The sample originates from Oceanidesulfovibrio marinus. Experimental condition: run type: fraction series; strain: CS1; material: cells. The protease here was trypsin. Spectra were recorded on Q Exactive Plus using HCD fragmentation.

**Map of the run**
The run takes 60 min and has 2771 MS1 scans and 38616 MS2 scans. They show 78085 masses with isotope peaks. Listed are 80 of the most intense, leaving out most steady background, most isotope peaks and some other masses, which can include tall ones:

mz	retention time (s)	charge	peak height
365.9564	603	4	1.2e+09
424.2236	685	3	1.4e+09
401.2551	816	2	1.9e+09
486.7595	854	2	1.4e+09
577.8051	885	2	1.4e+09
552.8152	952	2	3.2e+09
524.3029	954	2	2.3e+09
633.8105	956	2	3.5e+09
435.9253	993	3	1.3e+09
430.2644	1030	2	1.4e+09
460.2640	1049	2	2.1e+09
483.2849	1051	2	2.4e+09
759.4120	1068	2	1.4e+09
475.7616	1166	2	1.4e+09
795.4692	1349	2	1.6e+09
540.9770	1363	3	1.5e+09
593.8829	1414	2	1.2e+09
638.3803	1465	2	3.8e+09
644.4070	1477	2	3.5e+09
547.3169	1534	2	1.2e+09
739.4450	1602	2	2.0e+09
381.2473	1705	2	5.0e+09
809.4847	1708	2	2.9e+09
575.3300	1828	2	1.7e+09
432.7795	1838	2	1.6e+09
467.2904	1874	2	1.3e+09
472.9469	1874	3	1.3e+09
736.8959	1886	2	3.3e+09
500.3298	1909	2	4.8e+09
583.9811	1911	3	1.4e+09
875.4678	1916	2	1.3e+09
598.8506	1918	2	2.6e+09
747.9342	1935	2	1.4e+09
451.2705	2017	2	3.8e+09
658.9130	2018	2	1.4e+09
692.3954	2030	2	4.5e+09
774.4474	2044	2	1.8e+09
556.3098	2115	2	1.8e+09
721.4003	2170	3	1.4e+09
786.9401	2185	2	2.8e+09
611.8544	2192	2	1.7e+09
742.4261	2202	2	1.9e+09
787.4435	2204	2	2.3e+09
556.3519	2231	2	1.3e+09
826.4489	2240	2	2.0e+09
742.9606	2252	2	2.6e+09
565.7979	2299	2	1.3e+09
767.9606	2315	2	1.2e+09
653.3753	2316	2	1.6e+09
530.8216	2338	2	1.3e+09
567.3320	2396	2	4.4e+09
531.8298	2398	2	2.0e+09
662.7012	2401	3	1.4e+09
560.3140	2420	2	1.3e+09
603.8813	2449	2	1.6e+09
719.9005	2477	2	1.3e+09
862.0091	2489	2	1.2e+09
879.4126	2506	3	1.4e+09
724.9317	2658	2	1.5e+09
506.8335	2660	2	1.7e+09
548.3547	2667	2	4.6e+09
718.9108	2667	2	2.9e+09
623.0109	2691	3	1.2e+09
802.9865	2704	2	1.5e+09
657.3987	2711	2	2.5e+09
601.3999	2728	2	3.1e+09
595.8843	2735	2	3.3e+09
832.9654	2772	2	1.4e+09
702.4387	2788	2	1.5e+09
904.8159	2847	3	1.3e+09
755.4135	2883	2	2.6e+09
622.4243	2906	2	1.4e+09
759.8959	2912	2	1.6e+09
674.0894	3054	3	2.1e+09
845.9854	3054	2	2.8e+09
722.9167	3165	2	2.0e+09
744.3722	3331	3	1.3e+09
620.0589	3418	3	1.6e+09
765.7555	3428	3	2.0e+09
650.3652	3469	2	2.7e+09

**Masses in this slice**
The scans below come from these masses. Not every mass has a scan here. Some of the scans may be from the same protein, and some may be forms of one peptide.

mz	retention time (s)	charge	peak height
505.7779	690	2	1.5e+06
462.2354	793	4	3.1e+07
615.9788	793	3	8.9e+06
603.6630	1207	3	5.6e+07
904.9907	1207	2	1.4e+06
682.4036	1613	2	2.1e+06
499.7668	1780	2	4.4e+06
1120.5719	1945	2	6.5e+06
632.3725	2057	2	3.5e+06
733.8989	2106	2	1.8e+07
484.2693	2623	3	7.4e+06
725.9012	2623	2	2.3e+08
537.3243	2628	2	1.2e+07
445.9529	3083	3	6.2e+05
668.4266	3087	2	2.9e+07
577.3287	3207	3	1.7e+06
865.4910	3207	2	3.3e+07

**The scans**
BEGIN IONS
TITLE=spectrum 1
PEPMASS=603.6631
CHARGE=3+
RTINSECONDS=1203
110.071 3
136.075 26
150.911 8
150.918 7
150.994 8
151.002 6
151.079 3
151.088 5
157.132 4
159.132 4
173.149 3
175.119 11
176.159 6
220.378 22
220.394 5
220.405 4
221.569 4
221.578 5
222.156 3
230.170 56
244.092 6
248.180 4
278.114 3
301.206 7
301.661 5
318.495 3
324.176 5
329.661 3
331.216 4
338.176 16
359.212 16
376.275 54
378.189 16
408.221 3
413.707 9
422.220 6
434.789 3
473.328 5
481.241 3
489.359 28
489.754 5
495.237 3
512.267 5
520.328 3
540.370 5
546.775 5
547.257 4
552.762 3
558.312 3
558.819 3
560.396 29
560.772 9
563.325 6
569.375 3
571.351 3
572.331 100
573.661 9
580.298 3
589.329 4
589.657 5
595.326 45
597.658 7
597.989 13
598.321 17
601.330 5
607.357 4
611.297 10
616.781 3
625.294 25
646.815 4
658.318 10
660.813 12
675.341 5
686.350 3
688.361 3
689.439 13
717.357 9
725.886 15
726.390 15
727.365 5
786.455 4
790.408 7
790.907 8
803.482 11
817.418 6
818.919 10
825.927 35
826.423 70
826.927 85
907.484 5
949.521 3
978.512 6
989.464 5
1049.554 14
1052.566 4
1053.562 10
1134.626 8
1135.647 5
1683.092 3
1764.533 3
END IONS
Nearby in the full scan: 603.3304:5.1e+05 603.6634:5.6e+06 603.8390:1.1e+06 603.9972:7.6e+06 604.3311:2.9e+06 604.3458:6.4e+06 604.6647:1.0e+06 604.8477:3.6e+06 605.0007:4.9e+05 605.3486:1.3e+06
Marked peaks:
y1: 376.275
y2: 489.359
y3: 560.396
y4: 689.439
y5: 803.482
y8: 1134.626
y10²⁺: 725.886
b1: 359.212
b3: 675.341
b3²⁺: 338.176
b5²⁺: 422.220
b7²⁺: 560.772
b8²⁺: 625.294
b9²⁺: 660.813
b10²⁺: 717.357
y5-NH3: 786.455
y6-NH3: 949.521
y8-H2O²⁺: 558.819
b3-NH3: 658.318
b3-NH3²⁺: 329.661
b4-NH3²⁺: 378.189
b5-NH3²⁺: 413.707
b6-NH3: 989.464
b6-NH3²⁺: 495.237
b8-NH3²⁺: 616.781
a1: 331.216
precursor-H2O³⁺: 597.658
precursor-NH3³⁺: 597.989
Imm-Y: 136.075
whole tag: 230.170
precursor-NH3³⁺+i: 598.321
y10²⁺+i: 726.390
Best match: (tmt)-EC(cam)RPAYNEALK(tmt) - 99%
Protein: Histidine--tRNA ligase (hisS, A0ABX6NHJ6)

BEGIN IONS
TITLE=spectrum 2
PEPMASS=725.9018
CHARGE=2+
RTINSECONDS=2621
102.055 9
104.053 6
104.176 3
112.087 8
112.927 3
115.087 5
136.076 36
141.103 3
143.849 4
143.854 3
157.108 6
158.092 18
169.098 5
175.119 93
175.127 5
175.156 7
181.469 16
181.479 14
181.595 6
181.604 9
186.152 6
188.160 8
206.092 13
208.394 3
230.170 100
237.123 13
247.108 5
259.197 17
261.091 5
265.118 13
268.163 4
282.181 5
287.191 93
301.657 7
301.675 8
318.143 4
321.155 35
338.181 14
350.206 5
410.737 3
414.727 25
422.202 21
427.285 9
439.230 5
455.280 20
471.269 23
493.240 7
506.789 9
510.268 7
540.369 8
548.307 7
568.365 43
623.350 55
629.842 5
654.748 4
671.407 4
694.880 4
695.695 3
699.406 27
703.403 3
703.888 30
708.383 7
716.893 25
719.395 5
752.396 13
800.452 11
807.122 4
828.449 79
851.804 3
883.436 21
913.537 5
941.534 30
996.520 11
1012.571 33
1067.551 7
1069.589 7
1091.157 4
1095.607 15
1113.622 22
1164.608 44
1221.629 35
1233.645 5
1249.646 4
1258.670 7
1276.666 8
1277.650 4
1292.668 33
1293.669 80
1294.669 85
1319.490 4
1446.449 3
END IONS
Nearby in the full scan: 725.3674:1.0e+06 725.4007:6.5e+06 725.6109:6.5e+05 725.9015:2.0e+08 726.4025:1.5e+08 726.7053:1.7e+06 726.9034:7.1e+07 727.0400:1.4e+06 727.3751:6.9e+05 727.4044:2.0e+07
Marked peaks:
y1: 175.119
y2: 338.181
y3: 439.230
y4: 510.268
y5: 623.350
y6: 752.396
y7: 883.436
y8: 996.520
y9: 1067.551
y10: 1164.608
b1: 287.191
b3: 455.280
b4: 568.365
b5: 699.406
b6: 828.449
b7: 941.534
b8: 1012.571
b9: 1113.622
b10: 1276.666
y1-H2O: 157.108
y1-NH3: 158.092
y2-NH3: 321.155
y3-NH3: 422.202
y4-NH3: 493.240
b9-H2O: 1095.607
b10-H2O: 1258.670
a1: 259.197
a3: 427.285
a4: 540.369
a5: 671.407
a6: 800.452
a7: 913.537
precursor-H2O²⁺: 716.893
int PA-CO: 141.103
int PA: 169.098
int TY-CO: 237.123
int TY-H2O: 247.108
int ME: 261.091
int TY: 265.118
int PAL: 282.181
Imm-E: 102.055
Imm-M: 104.053
Imm-R-NH3: 112.087
Imm-Y: 136.076
whole tag: 230.170
Best match: (tmt)-GPALMELATYR - 99%
Protein: Thiamine pyrophosphate-dependent dehydrogenase E1 component subunit alpha (E8L03_18790, A0ABX6NJI5)

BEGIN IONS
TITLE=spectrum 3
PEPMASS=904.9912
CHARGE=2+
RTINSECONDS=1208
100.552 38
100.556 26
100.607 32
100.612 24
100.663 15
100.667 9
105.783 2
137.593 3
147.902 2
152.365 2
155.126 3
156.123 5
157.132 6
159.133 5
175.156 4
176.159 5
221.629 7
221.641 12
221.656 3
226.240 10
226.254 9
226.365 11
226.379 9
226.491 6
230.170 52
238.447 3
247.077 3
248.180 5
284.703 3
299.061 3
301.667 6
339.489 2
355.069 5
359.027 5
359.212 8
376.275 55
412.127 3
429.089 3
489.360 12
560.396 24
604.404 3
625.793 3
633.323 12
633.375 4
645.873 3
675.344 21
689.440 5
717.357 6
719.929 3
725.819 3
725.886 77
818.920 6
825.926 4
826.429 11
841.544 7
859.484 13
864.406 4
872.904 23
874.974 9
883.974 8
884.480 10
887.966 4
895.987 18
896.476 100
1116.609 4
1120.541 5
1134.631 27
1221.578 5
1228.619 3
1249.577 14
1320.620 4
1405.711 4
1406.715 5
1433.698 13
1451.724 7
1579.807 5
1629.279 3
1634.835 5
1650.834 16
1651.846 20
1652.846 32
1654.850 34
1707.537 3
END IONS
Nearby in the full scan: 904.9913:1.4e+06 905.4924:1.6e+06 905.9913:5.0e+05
Same neutral mass as scan 1, in a different charge state and at about the same time. Recurring here: scan 1's b3, b10²⁺, y1, y2, y3, y4, y8 and y10²⁺.
Marked peaks:
y1: 376.275
y2: 489.360
y3: 560.396
y4: 689.440
y8: 1134.631
y9²⁺: 645.873
y10²⁺: 725.886
b1: 359.212
b3: 675.344
b7: 1120.541
b8: 1249.577
b9: 1320.620
b10: 1433.698
b10²⁺: 717.357
a10: 1405.711
precursor-H2O²⁺: 895.987
precursor-NH3²⁺: 896.476
whole tag: 230.170
a10+i: 1406.715
Best match: (tmt)-EC(cam)RPAYNEALK(tmt) - 99%
Protein: Histidine--tRNA ligase (hisS, A0ABX6NHJ6)

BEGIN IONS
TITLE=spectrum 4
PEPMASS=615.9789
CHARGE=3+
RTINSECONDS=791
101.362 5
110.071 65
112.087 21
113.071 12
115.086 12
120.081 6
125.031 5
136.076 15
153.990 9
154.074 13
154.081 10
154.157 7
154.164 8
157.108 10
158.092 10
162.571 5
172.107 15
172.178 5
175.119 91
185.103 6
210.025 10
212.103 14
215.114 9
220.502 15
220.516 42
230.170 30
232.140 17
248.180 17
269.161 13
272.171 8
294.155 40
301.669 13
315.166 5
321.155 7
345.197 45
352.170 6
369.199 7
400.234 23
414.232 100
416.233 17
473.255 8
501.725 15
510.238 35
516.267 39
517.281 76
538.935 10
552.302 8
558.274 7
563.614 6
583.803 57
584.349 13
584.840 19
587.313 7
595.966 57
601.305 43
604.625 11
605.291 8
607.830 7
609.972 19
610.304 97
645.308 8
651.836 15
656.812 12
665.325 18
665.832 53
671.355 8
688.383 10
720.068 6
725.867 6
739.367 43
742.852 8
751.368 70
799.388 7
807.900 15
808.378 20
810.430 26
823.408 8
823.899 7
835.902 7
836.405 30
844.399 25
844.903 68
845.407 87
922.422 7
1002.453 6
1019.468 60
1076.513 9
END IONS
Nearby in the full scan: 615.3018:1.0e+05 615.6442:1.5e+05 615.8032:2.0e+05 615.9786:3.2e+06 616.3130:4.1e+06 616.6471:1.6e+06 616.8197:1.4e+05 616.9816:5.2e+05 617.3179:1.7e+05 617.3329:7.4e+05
Marked peaks:
y1: 175.119
y2: 232.140
y3: 369.199
y3²⁺: 185.103
y4: 516.267
y5: 645.308
y6: 808.378
y7: 922.422
y8: 1019.468
y8²⁺: 510.238
y11²⁺: 665.325
y13²⁺: 751.368
b1: 345.197
b2: 416.233
b3: 517.281
b5: 671.355
b6²⁺: 414.232
b9²⁺: 601.305
b10²⁺: 665.832
b11²⁺: 739.367
b12²⁺: 807.900
b13²⁺: 836.405
y1-H2O: 157.108
y1-NH3: 158.092
y2-NH3: 215.114
y3-NH3: 352.170
y8-NH3²⁺: 501.725
y11-NH3²⁺: 656.812
y13-NH3²⁺: 742.852
b6-NH3: 810.430
b12-NH3²⁺: 799.388
precursor-H2O³⁺: 609.972
precursor-NH3³⁺: 610.304
int PN: 212.103
Imm-H: 110.071
Imm-R-NH3: 112.087
Imm-F: 120.081
Imm-Y: 136.076
whole tag: 230.170
Best match: (tmt)-DATPGRPNYEFHGR - 99%
Protein: Rhodanese domain-containing protein (DQK91_09835, A0A6P1ZHS7)

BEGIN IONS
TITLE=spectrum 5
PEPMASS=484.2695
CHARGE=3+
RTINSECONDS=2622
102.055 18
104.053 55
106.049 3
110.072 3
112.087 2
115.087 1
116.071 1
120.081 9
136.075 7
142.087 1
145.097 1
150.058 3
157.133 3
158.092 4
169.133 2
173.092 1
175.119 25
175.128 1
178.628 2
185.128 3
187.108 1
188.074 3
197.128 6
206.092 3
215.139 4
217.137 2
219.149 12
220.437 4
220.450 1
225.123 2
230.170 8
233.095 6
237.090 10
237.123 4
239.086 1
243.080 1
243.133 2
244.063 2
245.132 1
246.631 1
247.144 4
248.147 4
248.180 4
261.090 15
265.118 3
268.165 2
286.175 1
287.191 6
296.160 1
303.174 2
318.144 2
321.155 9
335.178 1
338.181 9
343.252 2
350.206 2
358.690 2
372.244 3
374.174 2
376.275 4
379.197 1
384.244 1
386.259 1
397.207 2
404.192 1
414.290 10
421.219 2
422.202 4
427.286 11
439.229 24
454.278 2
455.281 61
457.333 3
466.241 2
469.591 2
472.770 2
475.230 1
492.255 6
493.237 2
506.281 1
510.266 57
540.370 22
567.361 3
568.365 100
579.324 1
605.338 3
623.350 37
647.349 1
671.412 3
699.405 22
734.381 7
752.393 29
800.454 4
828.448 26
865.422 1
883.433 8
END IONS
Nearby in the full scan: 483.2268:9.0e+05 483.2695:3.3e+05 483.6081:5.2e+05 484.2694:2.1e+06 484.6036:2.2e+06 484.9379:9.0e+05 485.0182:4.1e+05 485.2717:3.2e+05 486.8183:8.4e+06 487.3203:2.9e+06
Same neutral mass as scan 2, at another charge and at about the same time. Shared peaks include scan 2's b6, y1, y2, y3, y4, y5, y6 and y7.
Marked peaks:
y1: 175.119
y2: 338.181
y3: 439.229
y4: 510.266
y5: 623.350
y6: 752.393
y7: 883.433
b1: 287.191
b2: 384.244
b3: 455.281
b4: 568.365
b5: 699.405
b6: 828.448
y1-NH3: 158.092
y2-NH3: 321.155
y3-H2O: 421.219
y3-NH3: 422.202
y4-H2O: 492.255
y4-NH3: 493.237
y4-H2O²⁺: 246.631
y5-H2O: 605.338
y5-H2O²⁺: 303.174
y6-H2O: 734.381
y7-H2O: 865.422
a3: 427.286
a4: 540.370
a5: 671.412
a6: 800.454
int AT-CO: 145.097
int AL-CO: 157.133
int AT: 173.092
int AL: 185.128
int EL-CO: 215.139
int LM-CO: 217.137
int EL-H2O: 225.123
int ME-CO: 233.095
int TY-CO: 237.123
int ME-H2O: 243.080
int EL: 243.133
int LM: 245.132
int ME: 261.090
int TY: 265.118
int LAT-H2O: 268.165
int LAT: 286.175
int LME: 374.174
Imm-E: 102.055
Imm-M: 104.053
Imm-R-NH3: 112.087
Imm-Y: 136.075
whole tag: 230.170
Best match: (tmt)-GPALMELATYR - 99%
Protein: Thiamine pyrophosphate-dependent dehydrogenase E1 component subunit alpha (E8L03_18790, A0ABX6NJI5)

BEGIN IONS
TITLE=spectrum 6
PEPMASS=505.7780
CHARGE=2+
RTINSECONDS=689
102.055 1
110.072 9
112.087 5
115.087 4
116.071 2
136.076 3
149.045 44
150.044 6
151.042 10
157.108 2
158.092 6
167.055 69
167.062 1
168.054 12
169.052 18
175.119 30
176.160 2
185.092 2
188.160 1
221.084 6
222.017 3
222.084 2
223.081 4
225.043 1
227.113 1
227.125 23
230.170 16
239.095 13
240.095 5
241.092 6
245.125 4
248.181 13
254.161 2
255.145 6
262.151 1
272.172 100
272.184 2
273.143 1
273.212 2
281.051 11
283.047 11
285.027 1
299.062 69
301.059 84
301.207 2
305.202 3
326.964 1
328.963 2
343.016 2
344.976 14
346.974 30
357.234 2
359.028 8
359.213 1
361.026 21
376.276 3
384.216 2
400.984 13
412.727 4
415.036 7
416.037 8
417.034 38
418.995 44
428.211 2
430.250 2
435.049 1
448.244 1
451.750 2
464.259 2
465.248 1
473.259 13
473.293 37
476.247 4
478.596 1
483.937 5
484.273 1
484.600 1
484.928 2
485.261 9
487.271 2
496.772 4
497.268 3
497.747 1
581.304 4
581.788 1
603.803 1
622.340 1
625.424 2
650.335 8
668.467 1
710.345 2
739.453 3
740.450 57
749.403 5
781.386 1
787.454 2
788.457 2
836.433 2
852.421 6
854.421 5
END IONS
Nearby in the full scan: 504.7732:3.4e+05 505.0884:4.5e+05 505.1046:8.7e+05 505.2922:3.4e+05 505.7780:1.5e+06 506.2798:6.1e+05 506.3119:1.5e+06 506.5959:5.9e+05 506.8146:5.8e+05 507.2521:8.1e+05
Marked peaks:
y1: 175.119
y2: 262.151
y5: 581.304
y6: 710.345
b1: 301.207
b2: 430.250
b3: 487.271
b4: 650.335
b5: 749.403
b6: 836.433
y1-H2O: 157.108
y1-NH3: 158.092
y2-NH3: 245.125
a1: 273.212
a4: 622.340
precursor-H2O²⁺: 496.772
precursor-NH3²⁺: 497.268
Imm-E: 102.055
Imm-R-NH3: 112.087
Imm-Y: 136.076
whole tag: 230.170
Best match: (tmt)-AEGYVSR - 90%
Protein: PEGA domain-containing protein (E8L03_02425, A0ABX6NB87)

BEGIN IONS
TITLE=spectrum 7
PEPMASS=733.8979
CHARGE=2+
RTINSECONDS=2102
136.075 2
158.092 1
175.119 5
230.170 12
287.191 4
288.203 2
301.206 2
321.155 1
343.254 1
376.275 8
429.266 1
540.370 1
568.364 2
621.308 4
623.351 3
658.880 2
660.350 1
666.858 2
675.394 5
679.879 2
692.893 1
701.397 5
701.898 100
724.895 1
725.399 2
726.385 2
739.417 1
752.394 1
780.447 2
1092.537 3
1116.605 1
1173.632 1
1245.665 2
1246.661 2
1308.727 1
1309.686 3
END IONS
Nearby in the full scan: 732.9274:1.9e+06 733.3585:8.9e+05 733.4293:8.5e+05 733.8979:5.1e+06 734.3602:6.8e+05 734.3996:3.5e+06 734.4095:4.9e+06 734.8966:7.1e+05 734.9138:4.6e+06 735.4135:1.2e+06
Relative to scan 2, this peptide measures about 15.99 Da heavier. Recurring here: scan 2's b1, b4, y1, y5 and y6.
Marked peaks:
y1: 175.119
y5: 623.351
y6: 752.394
b1: 287.191
b4: 568.364
y1-NH3: 158.092
y2-NH3: 321.155
y10-CH4SO: 1116.605
b6-CH4SO: 780.447
a4: 540.370
precursor-CH4SO²⁺: 701.898
precursor-H2O²⁺: 724.895
Imm-Y: 136.075
whole tag: 230.170
Best match: (tmt)-GPALM(ox)ELATYR - 90%
Protein: Thiamine pyrophosphate-dependent dehydrogenase E1 component subunit alpha (E8L03_18790, A0ABX6NJI5)

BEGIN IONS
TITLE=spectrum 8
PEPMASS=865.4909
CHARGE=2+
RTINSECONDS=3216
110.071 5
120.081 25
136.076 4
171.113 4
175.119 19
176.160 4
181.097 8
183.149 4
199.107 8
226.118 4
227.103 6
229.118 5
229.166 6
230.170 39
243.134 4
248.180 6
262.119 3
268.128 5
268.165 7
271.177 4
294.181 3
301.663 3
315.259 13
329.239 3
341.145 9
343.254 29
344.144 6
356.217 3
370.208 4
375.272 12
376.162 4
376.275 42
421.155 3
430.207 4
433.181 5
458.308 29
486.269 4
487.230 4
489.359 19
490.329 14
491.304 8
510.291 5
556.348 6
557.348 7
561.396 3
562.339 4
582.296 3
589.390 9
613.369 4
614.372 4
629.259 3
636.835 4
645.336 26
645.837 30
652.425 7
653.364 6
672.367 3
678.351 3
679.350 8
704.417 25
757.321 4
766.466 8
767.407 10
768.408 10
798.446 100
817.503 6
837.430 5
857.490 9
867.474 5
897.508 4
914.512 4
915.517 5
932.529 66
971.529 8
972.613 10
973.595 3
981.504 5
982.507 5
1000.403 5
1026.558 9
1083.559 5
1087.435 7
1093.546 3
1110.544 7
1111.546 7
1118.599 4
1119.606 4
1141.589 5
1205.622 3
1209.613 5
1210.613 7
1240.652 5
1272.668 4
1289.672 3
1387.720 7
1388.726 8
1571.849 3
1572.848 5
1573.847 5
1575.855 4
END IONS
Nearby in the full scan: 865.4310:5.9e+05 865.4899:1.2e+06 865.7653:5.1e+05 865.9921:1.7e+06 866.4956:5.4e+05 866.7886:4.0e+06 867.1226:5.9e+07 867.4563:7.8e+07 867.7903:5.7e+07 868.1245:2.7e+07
Marked peaks:
y1: 175.119
y4: 458.308
y7: 798.446
y9: 1026.558
y10: 1141.589
y11: 1240.652
y12: 1387.720
b1: 343.254
b3: 589.390
b4: 704.417
b5: 817.503
b6: 932.529
b9: 1272.668
y2-NH3: 271.177
b6-H2O: 914.512
a1: 315.259
a3: 561.396
int AV: 171.113
int PQ: 226.118
int DI: 229.118
int DPQ: 341.145
int DID: 344.144
Imm-F: 120.081
whole tag: 230.170
y12+i: 1388.726
Best match: (tmt)-LFVDIDPQDAVIR - 99%
Protein: PEGA domain-containing protein (E8L03_02425, A0ABX6NB87)

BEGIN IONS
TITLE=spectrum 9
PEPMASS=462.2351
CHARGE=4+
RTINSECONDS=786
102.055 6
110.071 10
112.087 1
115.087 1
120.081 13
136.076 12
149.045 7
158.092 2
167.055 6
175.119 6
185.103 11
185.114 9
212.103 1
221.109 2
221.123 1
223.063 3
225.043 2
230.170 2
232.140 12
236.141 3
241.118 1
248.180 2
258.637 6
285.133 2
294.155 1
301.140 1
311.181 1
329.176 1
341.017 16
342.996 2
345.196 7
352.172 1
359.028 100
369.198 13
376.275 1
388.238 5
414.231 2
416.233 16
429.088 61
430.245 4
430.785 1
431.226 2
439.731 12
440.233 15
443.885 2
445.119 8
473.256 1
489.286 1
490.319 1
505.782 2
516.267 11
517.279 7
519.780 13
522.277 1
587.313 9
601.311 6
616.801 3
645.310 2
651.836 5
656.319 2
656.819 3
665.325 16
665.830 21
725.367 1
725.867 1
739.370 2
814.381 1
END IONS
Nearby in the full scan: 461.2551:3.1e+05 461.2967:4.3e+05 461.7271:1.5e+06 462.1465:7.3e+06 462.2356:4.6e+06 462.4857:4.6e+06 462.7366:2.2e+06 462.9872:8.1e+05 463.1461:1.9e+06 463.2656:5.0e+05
Same neutral mass as scan 4, at another charge and at about the same time. Recurring here: that scan's b11²⁺, y1, y2, y3, y3²⁺, y4, y5 and y11²⁺.
Marked peaks:
y1: 175.119
y2: 232.140
y3: 369.198
y3²⁺: 185.103
y4: 516.267
y4²⁺: 258.637
y5: 645.310
y10²⁺: 616.801
y11²⁺: 665.325
y11³⁺: 443.885
b1: 345.196
b2: 416.233
b3: 517.279
b6²⁺: 414.231
b8²⁺: 519.780
b9²⁺: 601.311
b10²⁺: 665.830
b11²⁺: 739.370
y1-NH3: 158.092
y3-NH3: 352.172
y11-H2O²⁺: 656.319
a2: 388.238
a3: 489.286
int PN: 212.103
int FH: 285.133
int PGR: 311.181
int PGRPN: 522.277
Imm-E: 102.055
Imm-H: 110.071
Imm-R-NH3: 112.087
Imm-F: 120.081
Imm-Y: 136.076
whole tag: 230.170
y11-H2O²⁺+i: 656.819
Best match: (tmt)-DATPGRPNYEFHGR - 99%
Protein: Rhodanese domain-containing protein (DQK91_09835, A0A6P1ZHS7)

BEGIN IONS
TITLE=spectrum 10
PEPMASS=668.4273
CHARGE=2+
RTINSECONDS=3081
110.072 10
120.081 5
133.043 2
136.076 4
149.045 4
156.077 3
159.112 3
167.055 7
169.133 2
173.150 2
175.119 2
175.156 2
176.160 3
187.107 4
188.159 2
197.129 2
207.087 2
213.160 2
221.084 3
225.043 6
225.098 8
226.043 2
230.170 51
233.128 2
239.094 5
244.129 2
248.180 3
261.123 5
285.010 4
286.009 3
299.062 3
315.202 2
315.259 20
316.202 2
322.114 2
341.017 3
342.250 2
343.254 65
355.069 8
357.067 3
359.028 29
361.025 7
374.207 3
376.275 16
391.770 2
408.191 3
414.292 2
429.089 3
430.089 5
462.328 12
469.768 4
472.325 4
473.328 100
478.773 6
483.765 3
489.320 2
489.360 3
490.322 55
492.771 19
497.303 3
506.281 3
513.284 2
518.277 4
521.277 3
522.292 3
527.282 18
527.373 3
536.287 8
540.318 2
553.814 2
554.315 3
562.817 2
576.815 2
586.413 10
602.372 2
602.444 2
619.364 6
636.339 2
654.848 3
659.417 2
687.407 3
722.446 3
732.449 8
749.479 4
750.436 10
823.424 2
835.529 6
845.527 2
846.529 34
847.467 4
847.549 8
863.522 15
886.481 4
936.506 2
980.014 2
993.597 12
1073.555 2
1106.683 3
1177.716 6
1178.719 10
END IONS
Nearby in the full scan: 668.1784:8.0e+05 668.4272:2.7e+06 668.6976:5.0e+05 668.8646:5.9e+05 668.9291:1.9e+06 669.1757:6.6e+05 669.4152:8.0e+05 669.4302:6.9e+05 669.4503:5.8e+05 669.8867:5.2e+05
Marked peaks:
y1: 376.275
y2: 473.328
y3: 586.413
y4: 749.479
y5: 846.529
y6: 993.597
y6²⁺: 497.303
b1: 343.254
b2: 490.322
b4: 750.436
b5: 863.522
y4-NH3: 732.449
a1: 315.259
a2: 462.328
a4: 722.446
a5: 835.529
precursor-H2O²⁺: 659.417
int PY-CO: 233.128
int PY: 261.123
int PYI: 374.207
int FPY: 408.191
int FPYI: 521.277
Imm-F: 120.081
Imm-Y: 136.076
whole tag: 230.170
Best match: (tmt)-LFPYIPK(tmt) - 99%
Protein: Serine/threonine protein kinase (DQK91_17590, A0A6P1ZDN5)

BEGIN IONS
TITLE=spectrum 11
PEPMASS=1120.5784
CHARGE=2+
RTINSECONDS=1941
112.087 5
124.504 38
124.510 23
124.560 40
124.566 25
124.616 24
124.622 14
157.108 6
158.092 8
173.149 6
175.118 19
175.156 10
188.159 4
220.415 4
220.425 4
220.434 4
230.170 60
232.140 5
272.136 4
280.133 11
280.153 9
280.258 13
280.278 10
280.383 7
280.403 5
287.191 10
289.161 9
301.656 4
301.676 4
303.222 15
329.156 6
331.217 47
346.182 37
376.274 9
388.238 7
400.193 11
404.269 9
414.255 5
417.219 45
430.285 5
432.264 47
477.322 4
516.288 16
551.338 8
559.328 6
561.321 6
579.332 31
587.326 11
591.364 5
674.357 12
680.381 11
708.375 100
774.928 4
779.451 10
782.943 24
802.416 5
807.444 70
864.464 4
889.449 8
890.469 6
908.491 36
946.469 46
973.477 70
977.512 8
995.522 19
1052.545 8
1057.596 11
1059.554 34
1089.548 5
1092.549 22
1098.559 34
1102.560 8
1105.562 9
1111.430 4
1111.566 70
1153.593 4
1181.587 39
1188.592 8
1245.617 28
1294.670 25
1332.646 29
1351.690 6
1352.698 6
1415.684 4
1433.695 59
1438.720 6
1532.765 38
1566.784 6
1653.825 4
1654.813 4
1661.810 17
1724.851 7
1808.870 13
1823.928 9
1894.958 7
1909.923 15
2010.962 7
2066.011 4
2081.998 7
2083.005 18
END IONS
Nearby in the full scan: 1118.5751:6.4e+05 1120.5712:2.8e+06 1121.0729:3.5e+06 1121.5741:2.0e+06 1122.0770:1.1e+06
Marked peaks:
y1: 175.118
y2: 232.140
y3: 289.161
y4: 346.182
y5: 417.219
y6: 516.288
y7: 587.326
y8: 674.357
y9: 802.416
y10: 889.449
y11: 946.469
y12: 1059.554
y13: 1188.592
y14: 1245.617
y15: 1332.646
y16: 1433.695
y17: 1532.765
y18: 1661.810
y19: 1808.870
y20: 1909.923
b1: 331.217
b2: 432.264
b3: 579.332
b4: 708.375
b5: 807.444
b6: 908.491
b7: 995.522
b8: 1052.545
b9: 1181.587
b10: 1294.670
b11: 1351.690
b12: 1438.720
b13: 1566.784
b14: 1653.825
b15: 1724.851
b16: 1823.928
b17: 1894.958
b20: 2066.011
y1-H2O: 157.108
y1-NH3: 158.092
y3-NH3: 272.136
y4-NH3: 329.156
y5-NH3: 400.193
y16-H2O: 1415.684
b2-H2O: 414.255
b3-H2O: 561.321
b7-H2O: 977.512
a1: 303.222
a2: 404.269
a3: 551.338
a4: 680.381
a5: 779.451
a9: 1153.593
precursor-H2O²⁺: 1111.566
Imm-R-NH3: 112.087
whole tag: 230.170
b11+i: 1352.698
Best match: (tmt)-TTFEVTSGEIGSQSAVAGGGR - 99%
Protein: Histidine--tRNA ligase (hisS, A0ABX6NHJ6)

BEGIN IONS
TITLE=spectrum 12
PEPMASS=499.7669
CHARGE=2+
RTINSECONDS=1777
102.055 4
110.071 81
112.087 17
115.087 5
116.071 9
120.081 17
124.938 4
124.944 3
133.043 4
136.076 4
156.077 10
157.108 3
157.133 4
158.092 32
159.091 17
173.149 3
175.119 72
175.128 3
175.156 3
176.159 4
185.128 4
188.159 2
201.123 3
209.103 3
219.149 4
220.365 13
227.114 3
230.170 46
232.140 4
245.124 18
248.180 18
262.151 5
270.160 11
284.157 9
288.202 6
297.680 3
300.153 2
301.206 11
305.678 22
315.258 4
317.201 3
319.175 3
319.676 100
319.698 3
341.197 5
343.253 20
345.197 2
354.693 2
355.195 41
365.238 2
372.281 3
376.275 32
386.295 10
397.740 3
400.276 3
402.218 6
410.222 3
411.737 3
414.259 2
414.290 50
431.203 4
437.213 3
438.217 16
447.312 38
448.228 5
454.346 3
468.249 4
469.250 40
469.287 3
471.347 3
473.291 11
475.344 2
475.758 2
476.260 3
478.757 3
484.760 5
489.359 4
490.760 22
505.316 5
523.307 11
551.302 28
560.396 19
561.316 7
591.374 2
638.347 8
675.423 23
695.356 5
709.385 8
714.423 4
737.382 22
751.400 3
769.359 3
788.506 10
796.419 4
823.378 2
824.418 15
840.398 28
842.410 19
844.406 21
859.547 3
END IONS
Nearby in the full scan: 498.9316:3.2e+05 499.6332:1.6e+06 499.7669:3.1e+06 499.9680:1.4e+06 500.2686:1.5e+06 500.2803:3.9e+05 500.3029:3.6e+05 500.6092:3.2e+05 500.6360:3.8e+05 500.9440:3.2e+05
Marked peaks: none
Best match: unidentified

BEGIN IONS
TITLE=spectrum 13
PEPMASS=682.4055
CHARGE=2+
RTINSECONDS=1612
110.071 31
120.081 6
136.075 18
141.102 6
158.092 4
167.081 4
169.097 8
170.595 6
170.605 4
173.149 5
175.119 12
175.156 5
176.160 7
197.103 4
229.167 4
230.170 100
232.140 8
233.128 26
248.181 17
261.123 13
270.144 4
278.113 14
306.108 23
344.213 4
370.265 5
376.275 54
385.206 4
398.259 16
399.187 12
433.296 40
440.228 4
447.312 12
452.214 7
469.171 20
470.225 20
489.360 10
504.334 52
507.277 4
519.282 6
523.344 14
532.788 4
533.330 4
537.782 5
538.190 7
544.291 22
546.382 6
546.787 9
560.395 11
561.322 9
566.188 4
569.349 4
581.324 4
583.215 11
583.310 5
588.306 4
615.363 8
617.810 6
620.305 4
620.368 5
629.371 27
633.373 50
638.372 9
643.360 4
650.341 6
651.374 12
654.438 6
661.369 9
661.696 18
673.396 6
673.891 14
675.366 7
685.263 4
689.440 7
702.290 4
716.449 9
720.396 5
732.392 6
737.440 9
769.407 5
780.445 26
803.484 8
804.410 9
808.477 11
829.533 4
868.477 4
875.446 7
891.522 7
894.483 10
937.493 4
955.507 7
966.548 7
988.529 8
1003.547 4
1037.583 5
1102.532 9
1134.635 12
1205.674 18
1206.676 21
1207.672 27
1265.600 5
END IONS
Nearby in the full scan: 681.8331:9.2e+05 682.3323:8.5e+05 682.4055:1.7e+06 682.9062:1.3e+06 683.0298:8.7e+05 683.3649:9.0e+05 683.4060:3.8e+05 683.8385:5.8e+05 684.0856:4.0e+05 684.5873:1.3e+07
Against scan 1, the neutral mass is about 445.17 Da lighter. Shared peaks include that scan's y1, y2, y3, y4 and y5.
Marked peaks:
y1: 376.275
y2: 489.360
y3: 560.395
y4: 689.440
y5: 803.484
y6: 966.548
y7: 1037.583
b2: 398.259
b3: 561.322
b4: 675.366
b5: 804.410
b6: 875.446
b7: 988.529
a2: 370.265
a3: 533.330
precursor-H2O²⁺: 673.396
precursor-NH3²⁺: 673.891
Imm-Y: 136.075
whole tag: 230.170
Best match: (tmt)-PAYNEALK(tmt) - 99%
Protein: Histidine--tRNA ligase (hisS, A0ABX6NHJ6)

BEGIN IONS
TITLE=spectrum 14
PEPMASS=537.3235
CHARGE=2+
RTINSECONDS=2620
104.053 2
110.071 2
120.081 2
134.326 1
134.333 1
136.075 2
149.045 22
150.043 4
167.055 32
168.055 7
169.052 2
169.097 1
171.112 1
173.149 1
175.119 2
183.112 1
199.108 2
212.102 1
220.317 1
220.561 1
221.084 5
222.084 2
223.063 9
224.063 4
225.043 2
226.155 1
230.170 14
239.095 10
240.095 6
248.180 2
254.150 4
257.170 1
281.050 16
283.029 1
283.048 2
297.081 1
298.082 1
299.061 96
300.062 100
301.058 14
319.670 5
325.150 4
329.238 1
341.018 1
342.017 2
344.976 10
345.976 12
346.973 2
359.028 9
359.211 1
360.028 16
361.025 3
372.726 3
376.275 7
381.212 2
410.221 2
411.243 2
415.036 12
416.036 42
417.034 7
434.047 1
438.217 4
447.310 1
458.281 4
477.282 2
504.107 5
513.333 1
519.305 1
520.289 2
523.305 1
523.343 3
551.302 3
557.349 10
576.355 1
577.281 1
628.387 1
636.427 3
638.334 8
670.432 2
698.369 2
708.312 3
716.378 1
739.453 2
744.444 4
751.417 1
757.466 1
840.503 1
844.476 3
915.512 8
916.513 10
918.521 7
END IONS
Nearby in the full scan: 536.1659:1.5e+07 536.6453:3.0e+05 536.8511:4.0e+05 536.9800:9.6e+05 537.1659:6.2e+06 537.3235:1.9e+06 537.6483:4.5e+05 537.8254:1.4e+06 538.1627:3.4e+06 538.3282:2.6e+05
Marked peaks: none
Best match: unknown

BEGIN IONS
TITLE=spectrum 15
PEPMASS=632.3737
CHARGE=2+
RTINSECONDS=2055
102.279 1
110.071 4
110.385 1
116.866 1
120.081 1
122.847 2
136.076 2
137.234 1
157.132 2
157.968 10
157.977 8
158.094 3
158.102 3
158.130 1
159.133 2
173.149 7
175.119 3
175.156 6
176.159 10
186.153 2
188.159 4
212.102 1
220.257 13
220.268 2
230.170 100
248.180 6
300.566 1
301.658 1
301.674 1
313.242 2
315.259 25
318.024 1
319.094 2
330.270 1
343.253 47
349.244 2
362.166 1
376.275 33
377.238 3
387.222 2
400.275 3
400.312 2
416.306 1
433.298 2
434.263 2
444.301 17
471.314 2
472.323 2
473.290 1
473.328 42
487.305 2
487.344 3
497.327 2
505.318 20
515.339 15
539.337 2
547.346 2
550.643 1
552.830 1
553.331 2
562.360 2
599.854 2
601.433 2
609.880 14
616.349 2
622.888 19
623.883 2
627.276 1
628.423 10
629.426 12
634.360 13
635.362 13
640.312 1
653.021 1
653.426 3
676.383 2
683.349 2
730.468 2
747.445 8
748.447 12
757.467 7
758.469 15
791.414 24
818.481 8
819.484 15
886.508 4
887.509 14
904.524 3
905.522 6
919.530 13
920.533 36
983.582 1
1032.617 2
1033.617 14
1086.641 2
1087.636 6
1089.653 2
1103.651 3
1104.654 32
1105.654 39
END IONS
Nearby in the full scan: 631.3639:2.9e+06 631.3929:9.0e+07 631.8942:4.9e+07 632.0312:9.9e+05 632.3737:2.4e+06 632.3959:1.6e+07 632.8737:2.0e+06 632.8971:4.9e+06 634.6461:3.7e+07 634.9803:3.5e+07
Marked peaks:
y1: 376.275
y2: 473.328
y6: 887.509
b1: 377.238
b2: 434.263
b3: 547.346
b4: 676.383
b5: 791.414
a1: 349.244
Imm-F: 120.081
whole tag: 230.170
Best match: (tmt)-FGLEDPK(tmt) - 80%
Protein: Serine/threonine protein kinase (DQK91_17590, A0A6P1ZDN5), if the peptide is right

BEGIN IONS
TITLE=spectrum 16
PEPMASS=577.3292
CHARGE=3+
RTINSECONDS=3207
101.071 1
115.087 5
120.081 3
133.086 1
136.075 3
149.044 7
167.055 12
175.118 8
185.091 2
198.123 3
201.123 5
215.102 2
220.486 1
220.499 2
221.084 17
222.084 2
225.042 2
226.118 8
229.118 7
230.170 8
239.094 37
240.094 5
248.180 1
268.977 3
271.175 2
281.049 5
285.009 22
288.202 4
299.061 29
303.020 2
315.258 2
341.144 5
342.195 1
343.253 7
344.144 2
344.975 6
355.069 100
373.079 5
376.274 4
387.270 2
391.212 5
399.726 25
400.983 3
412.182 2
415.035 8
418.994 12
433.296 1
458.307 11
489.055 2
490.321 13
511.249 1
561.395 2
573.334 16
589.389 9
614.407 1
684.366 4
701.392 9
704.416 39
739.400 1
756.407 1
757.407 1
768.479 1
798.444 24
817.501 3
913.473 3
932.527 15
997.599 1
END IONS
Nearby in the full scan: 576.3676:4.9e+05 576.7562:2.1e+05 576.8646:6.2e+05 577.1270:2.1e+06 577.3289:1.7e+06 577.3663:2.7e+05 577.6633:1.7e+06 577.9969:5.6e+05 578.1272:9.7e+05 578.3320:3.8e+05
Same neutral mass as scan 8, at another charge and at about the same time. The peaks in common include that scan's b1, b3, b4, b5, b6, y1, y4 and y7.
Marked peaks:
y1: 175.118
y2: 288.202
y3: 387.270
y4: 458.307
y5: 573.334
y6: 701.392
y7: 798.444
y7²⁺: 399.726
y8: 913.473
b1: 343.253
b2: 490.321
b3: 589.389
b4: 704.416
b5: 817.501
b6: 932.527
y2-NH3: 271.175
y6-NH3: 684.366
y6-H2O²⁺: 342.195
y7-NH3²⁺: 391.212
a1: 315.258
a3: 561.395
int DPQ: 341.144
int DID: 344.144
int PQDA: 412.182
int PQDAV: 511.249
Imm-Q: 101.071
Imm-F: 120.081
whole tag: 230.170
Best match: (tmt)-LFVDIDPQDAVIR - 99%
Protein: PEGA domain-containing protein (E8L03_02425, A0ABX6NB87)

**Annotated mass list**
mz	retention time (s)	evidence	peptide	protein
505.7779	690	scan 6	(tmt)-AEGYVSR	PEGA domain-containing protein (A0ABX6NB87)
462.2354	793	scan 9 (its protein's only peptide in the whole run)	(tmt)-DATPGRPNYEFHGR	Rhodanese domain-containing protein (A0A6P1ZHS7) (rests on one peptide)
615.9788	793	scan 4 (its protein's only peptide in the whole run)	(tmt)-DATPGRPNYEFHGR	Rhodanese domain-containing protein (A0A6P1ZHS7) (rests on one peptide)
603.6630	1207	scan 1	(tmt)-EC(cam)RPAYNEALK(tmt)	hisS
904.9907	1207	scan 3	(tmt)-EC(cam)RPAYNEALK(tmt)	hisS
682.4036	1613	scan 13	(tmt)-PAYNEALK(tmt)	hisS
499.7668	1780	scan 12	unknown	-
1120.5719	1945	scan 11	(tmt)-TTFEVTSGEIGSQSAVAGGGR	hisS
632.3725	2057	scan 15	(tmt)-FGLEDPK(tmt) (uncertain)	Serine/threonine protein kinase (A0A6P1ZDN5), if the peptide is right
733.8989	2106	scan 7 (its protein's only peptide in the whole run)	(tmt)-GPALM(ox)ELATYR	Thiamine pyrophosphate-dependent dehydrogenase E1 component subunit alpha (A0ABX6NJI5) (rests on one peptide)
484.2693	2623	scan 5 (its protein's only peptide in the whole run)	(tmt)-GPALMELATYR	Thiamine pyrophosphate-dependent dehydrogenase E1 component subunit alpha (A0ABX6NJI5) (rests on one peptide)
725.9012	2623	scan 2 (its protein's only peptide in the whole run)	(tmt)-GPALMELATYR	Thiamine pyrophosphate-dependent dehydrogenase E1 component subunit alpha (A0ABX6NJI5) (rests on one peptide)
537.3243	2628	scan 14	unknown	-
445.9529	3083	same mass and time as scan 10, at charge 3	(tmt)-LFPYIPK(tmt)	Serine/threonine protein kinase (A0A6P1ZDN5)
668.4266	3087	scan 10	(tmt)-LFPYIPK(tmt)	Serine/threonine protein kinase (A0A6P1ZDN5)
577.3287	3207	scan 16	(tmt)-LFVDIDPQDAVIR	PEGA domain-containing protein (A0ABX6NB87)
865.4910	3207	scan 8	(tmt)-LFVDIDPQDAVIR	PEGA domain-containing protein (A0ABX6NB87)

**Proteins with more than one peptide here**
- Scans 1, 3, 11 and 13: 3 peptides of Histidine--tRNA ligase (hisS, A0ABX6NHJ6). These scans cover residues 171-181 and 267-287 of its 419 residues.
- Scans 6, 8 and 16: 2 peptides of PEGA domain-containing protein (E8L03_02425, A0ABX6NB87). These scans cover residues 117-129 and 413-419 of its 571 residues.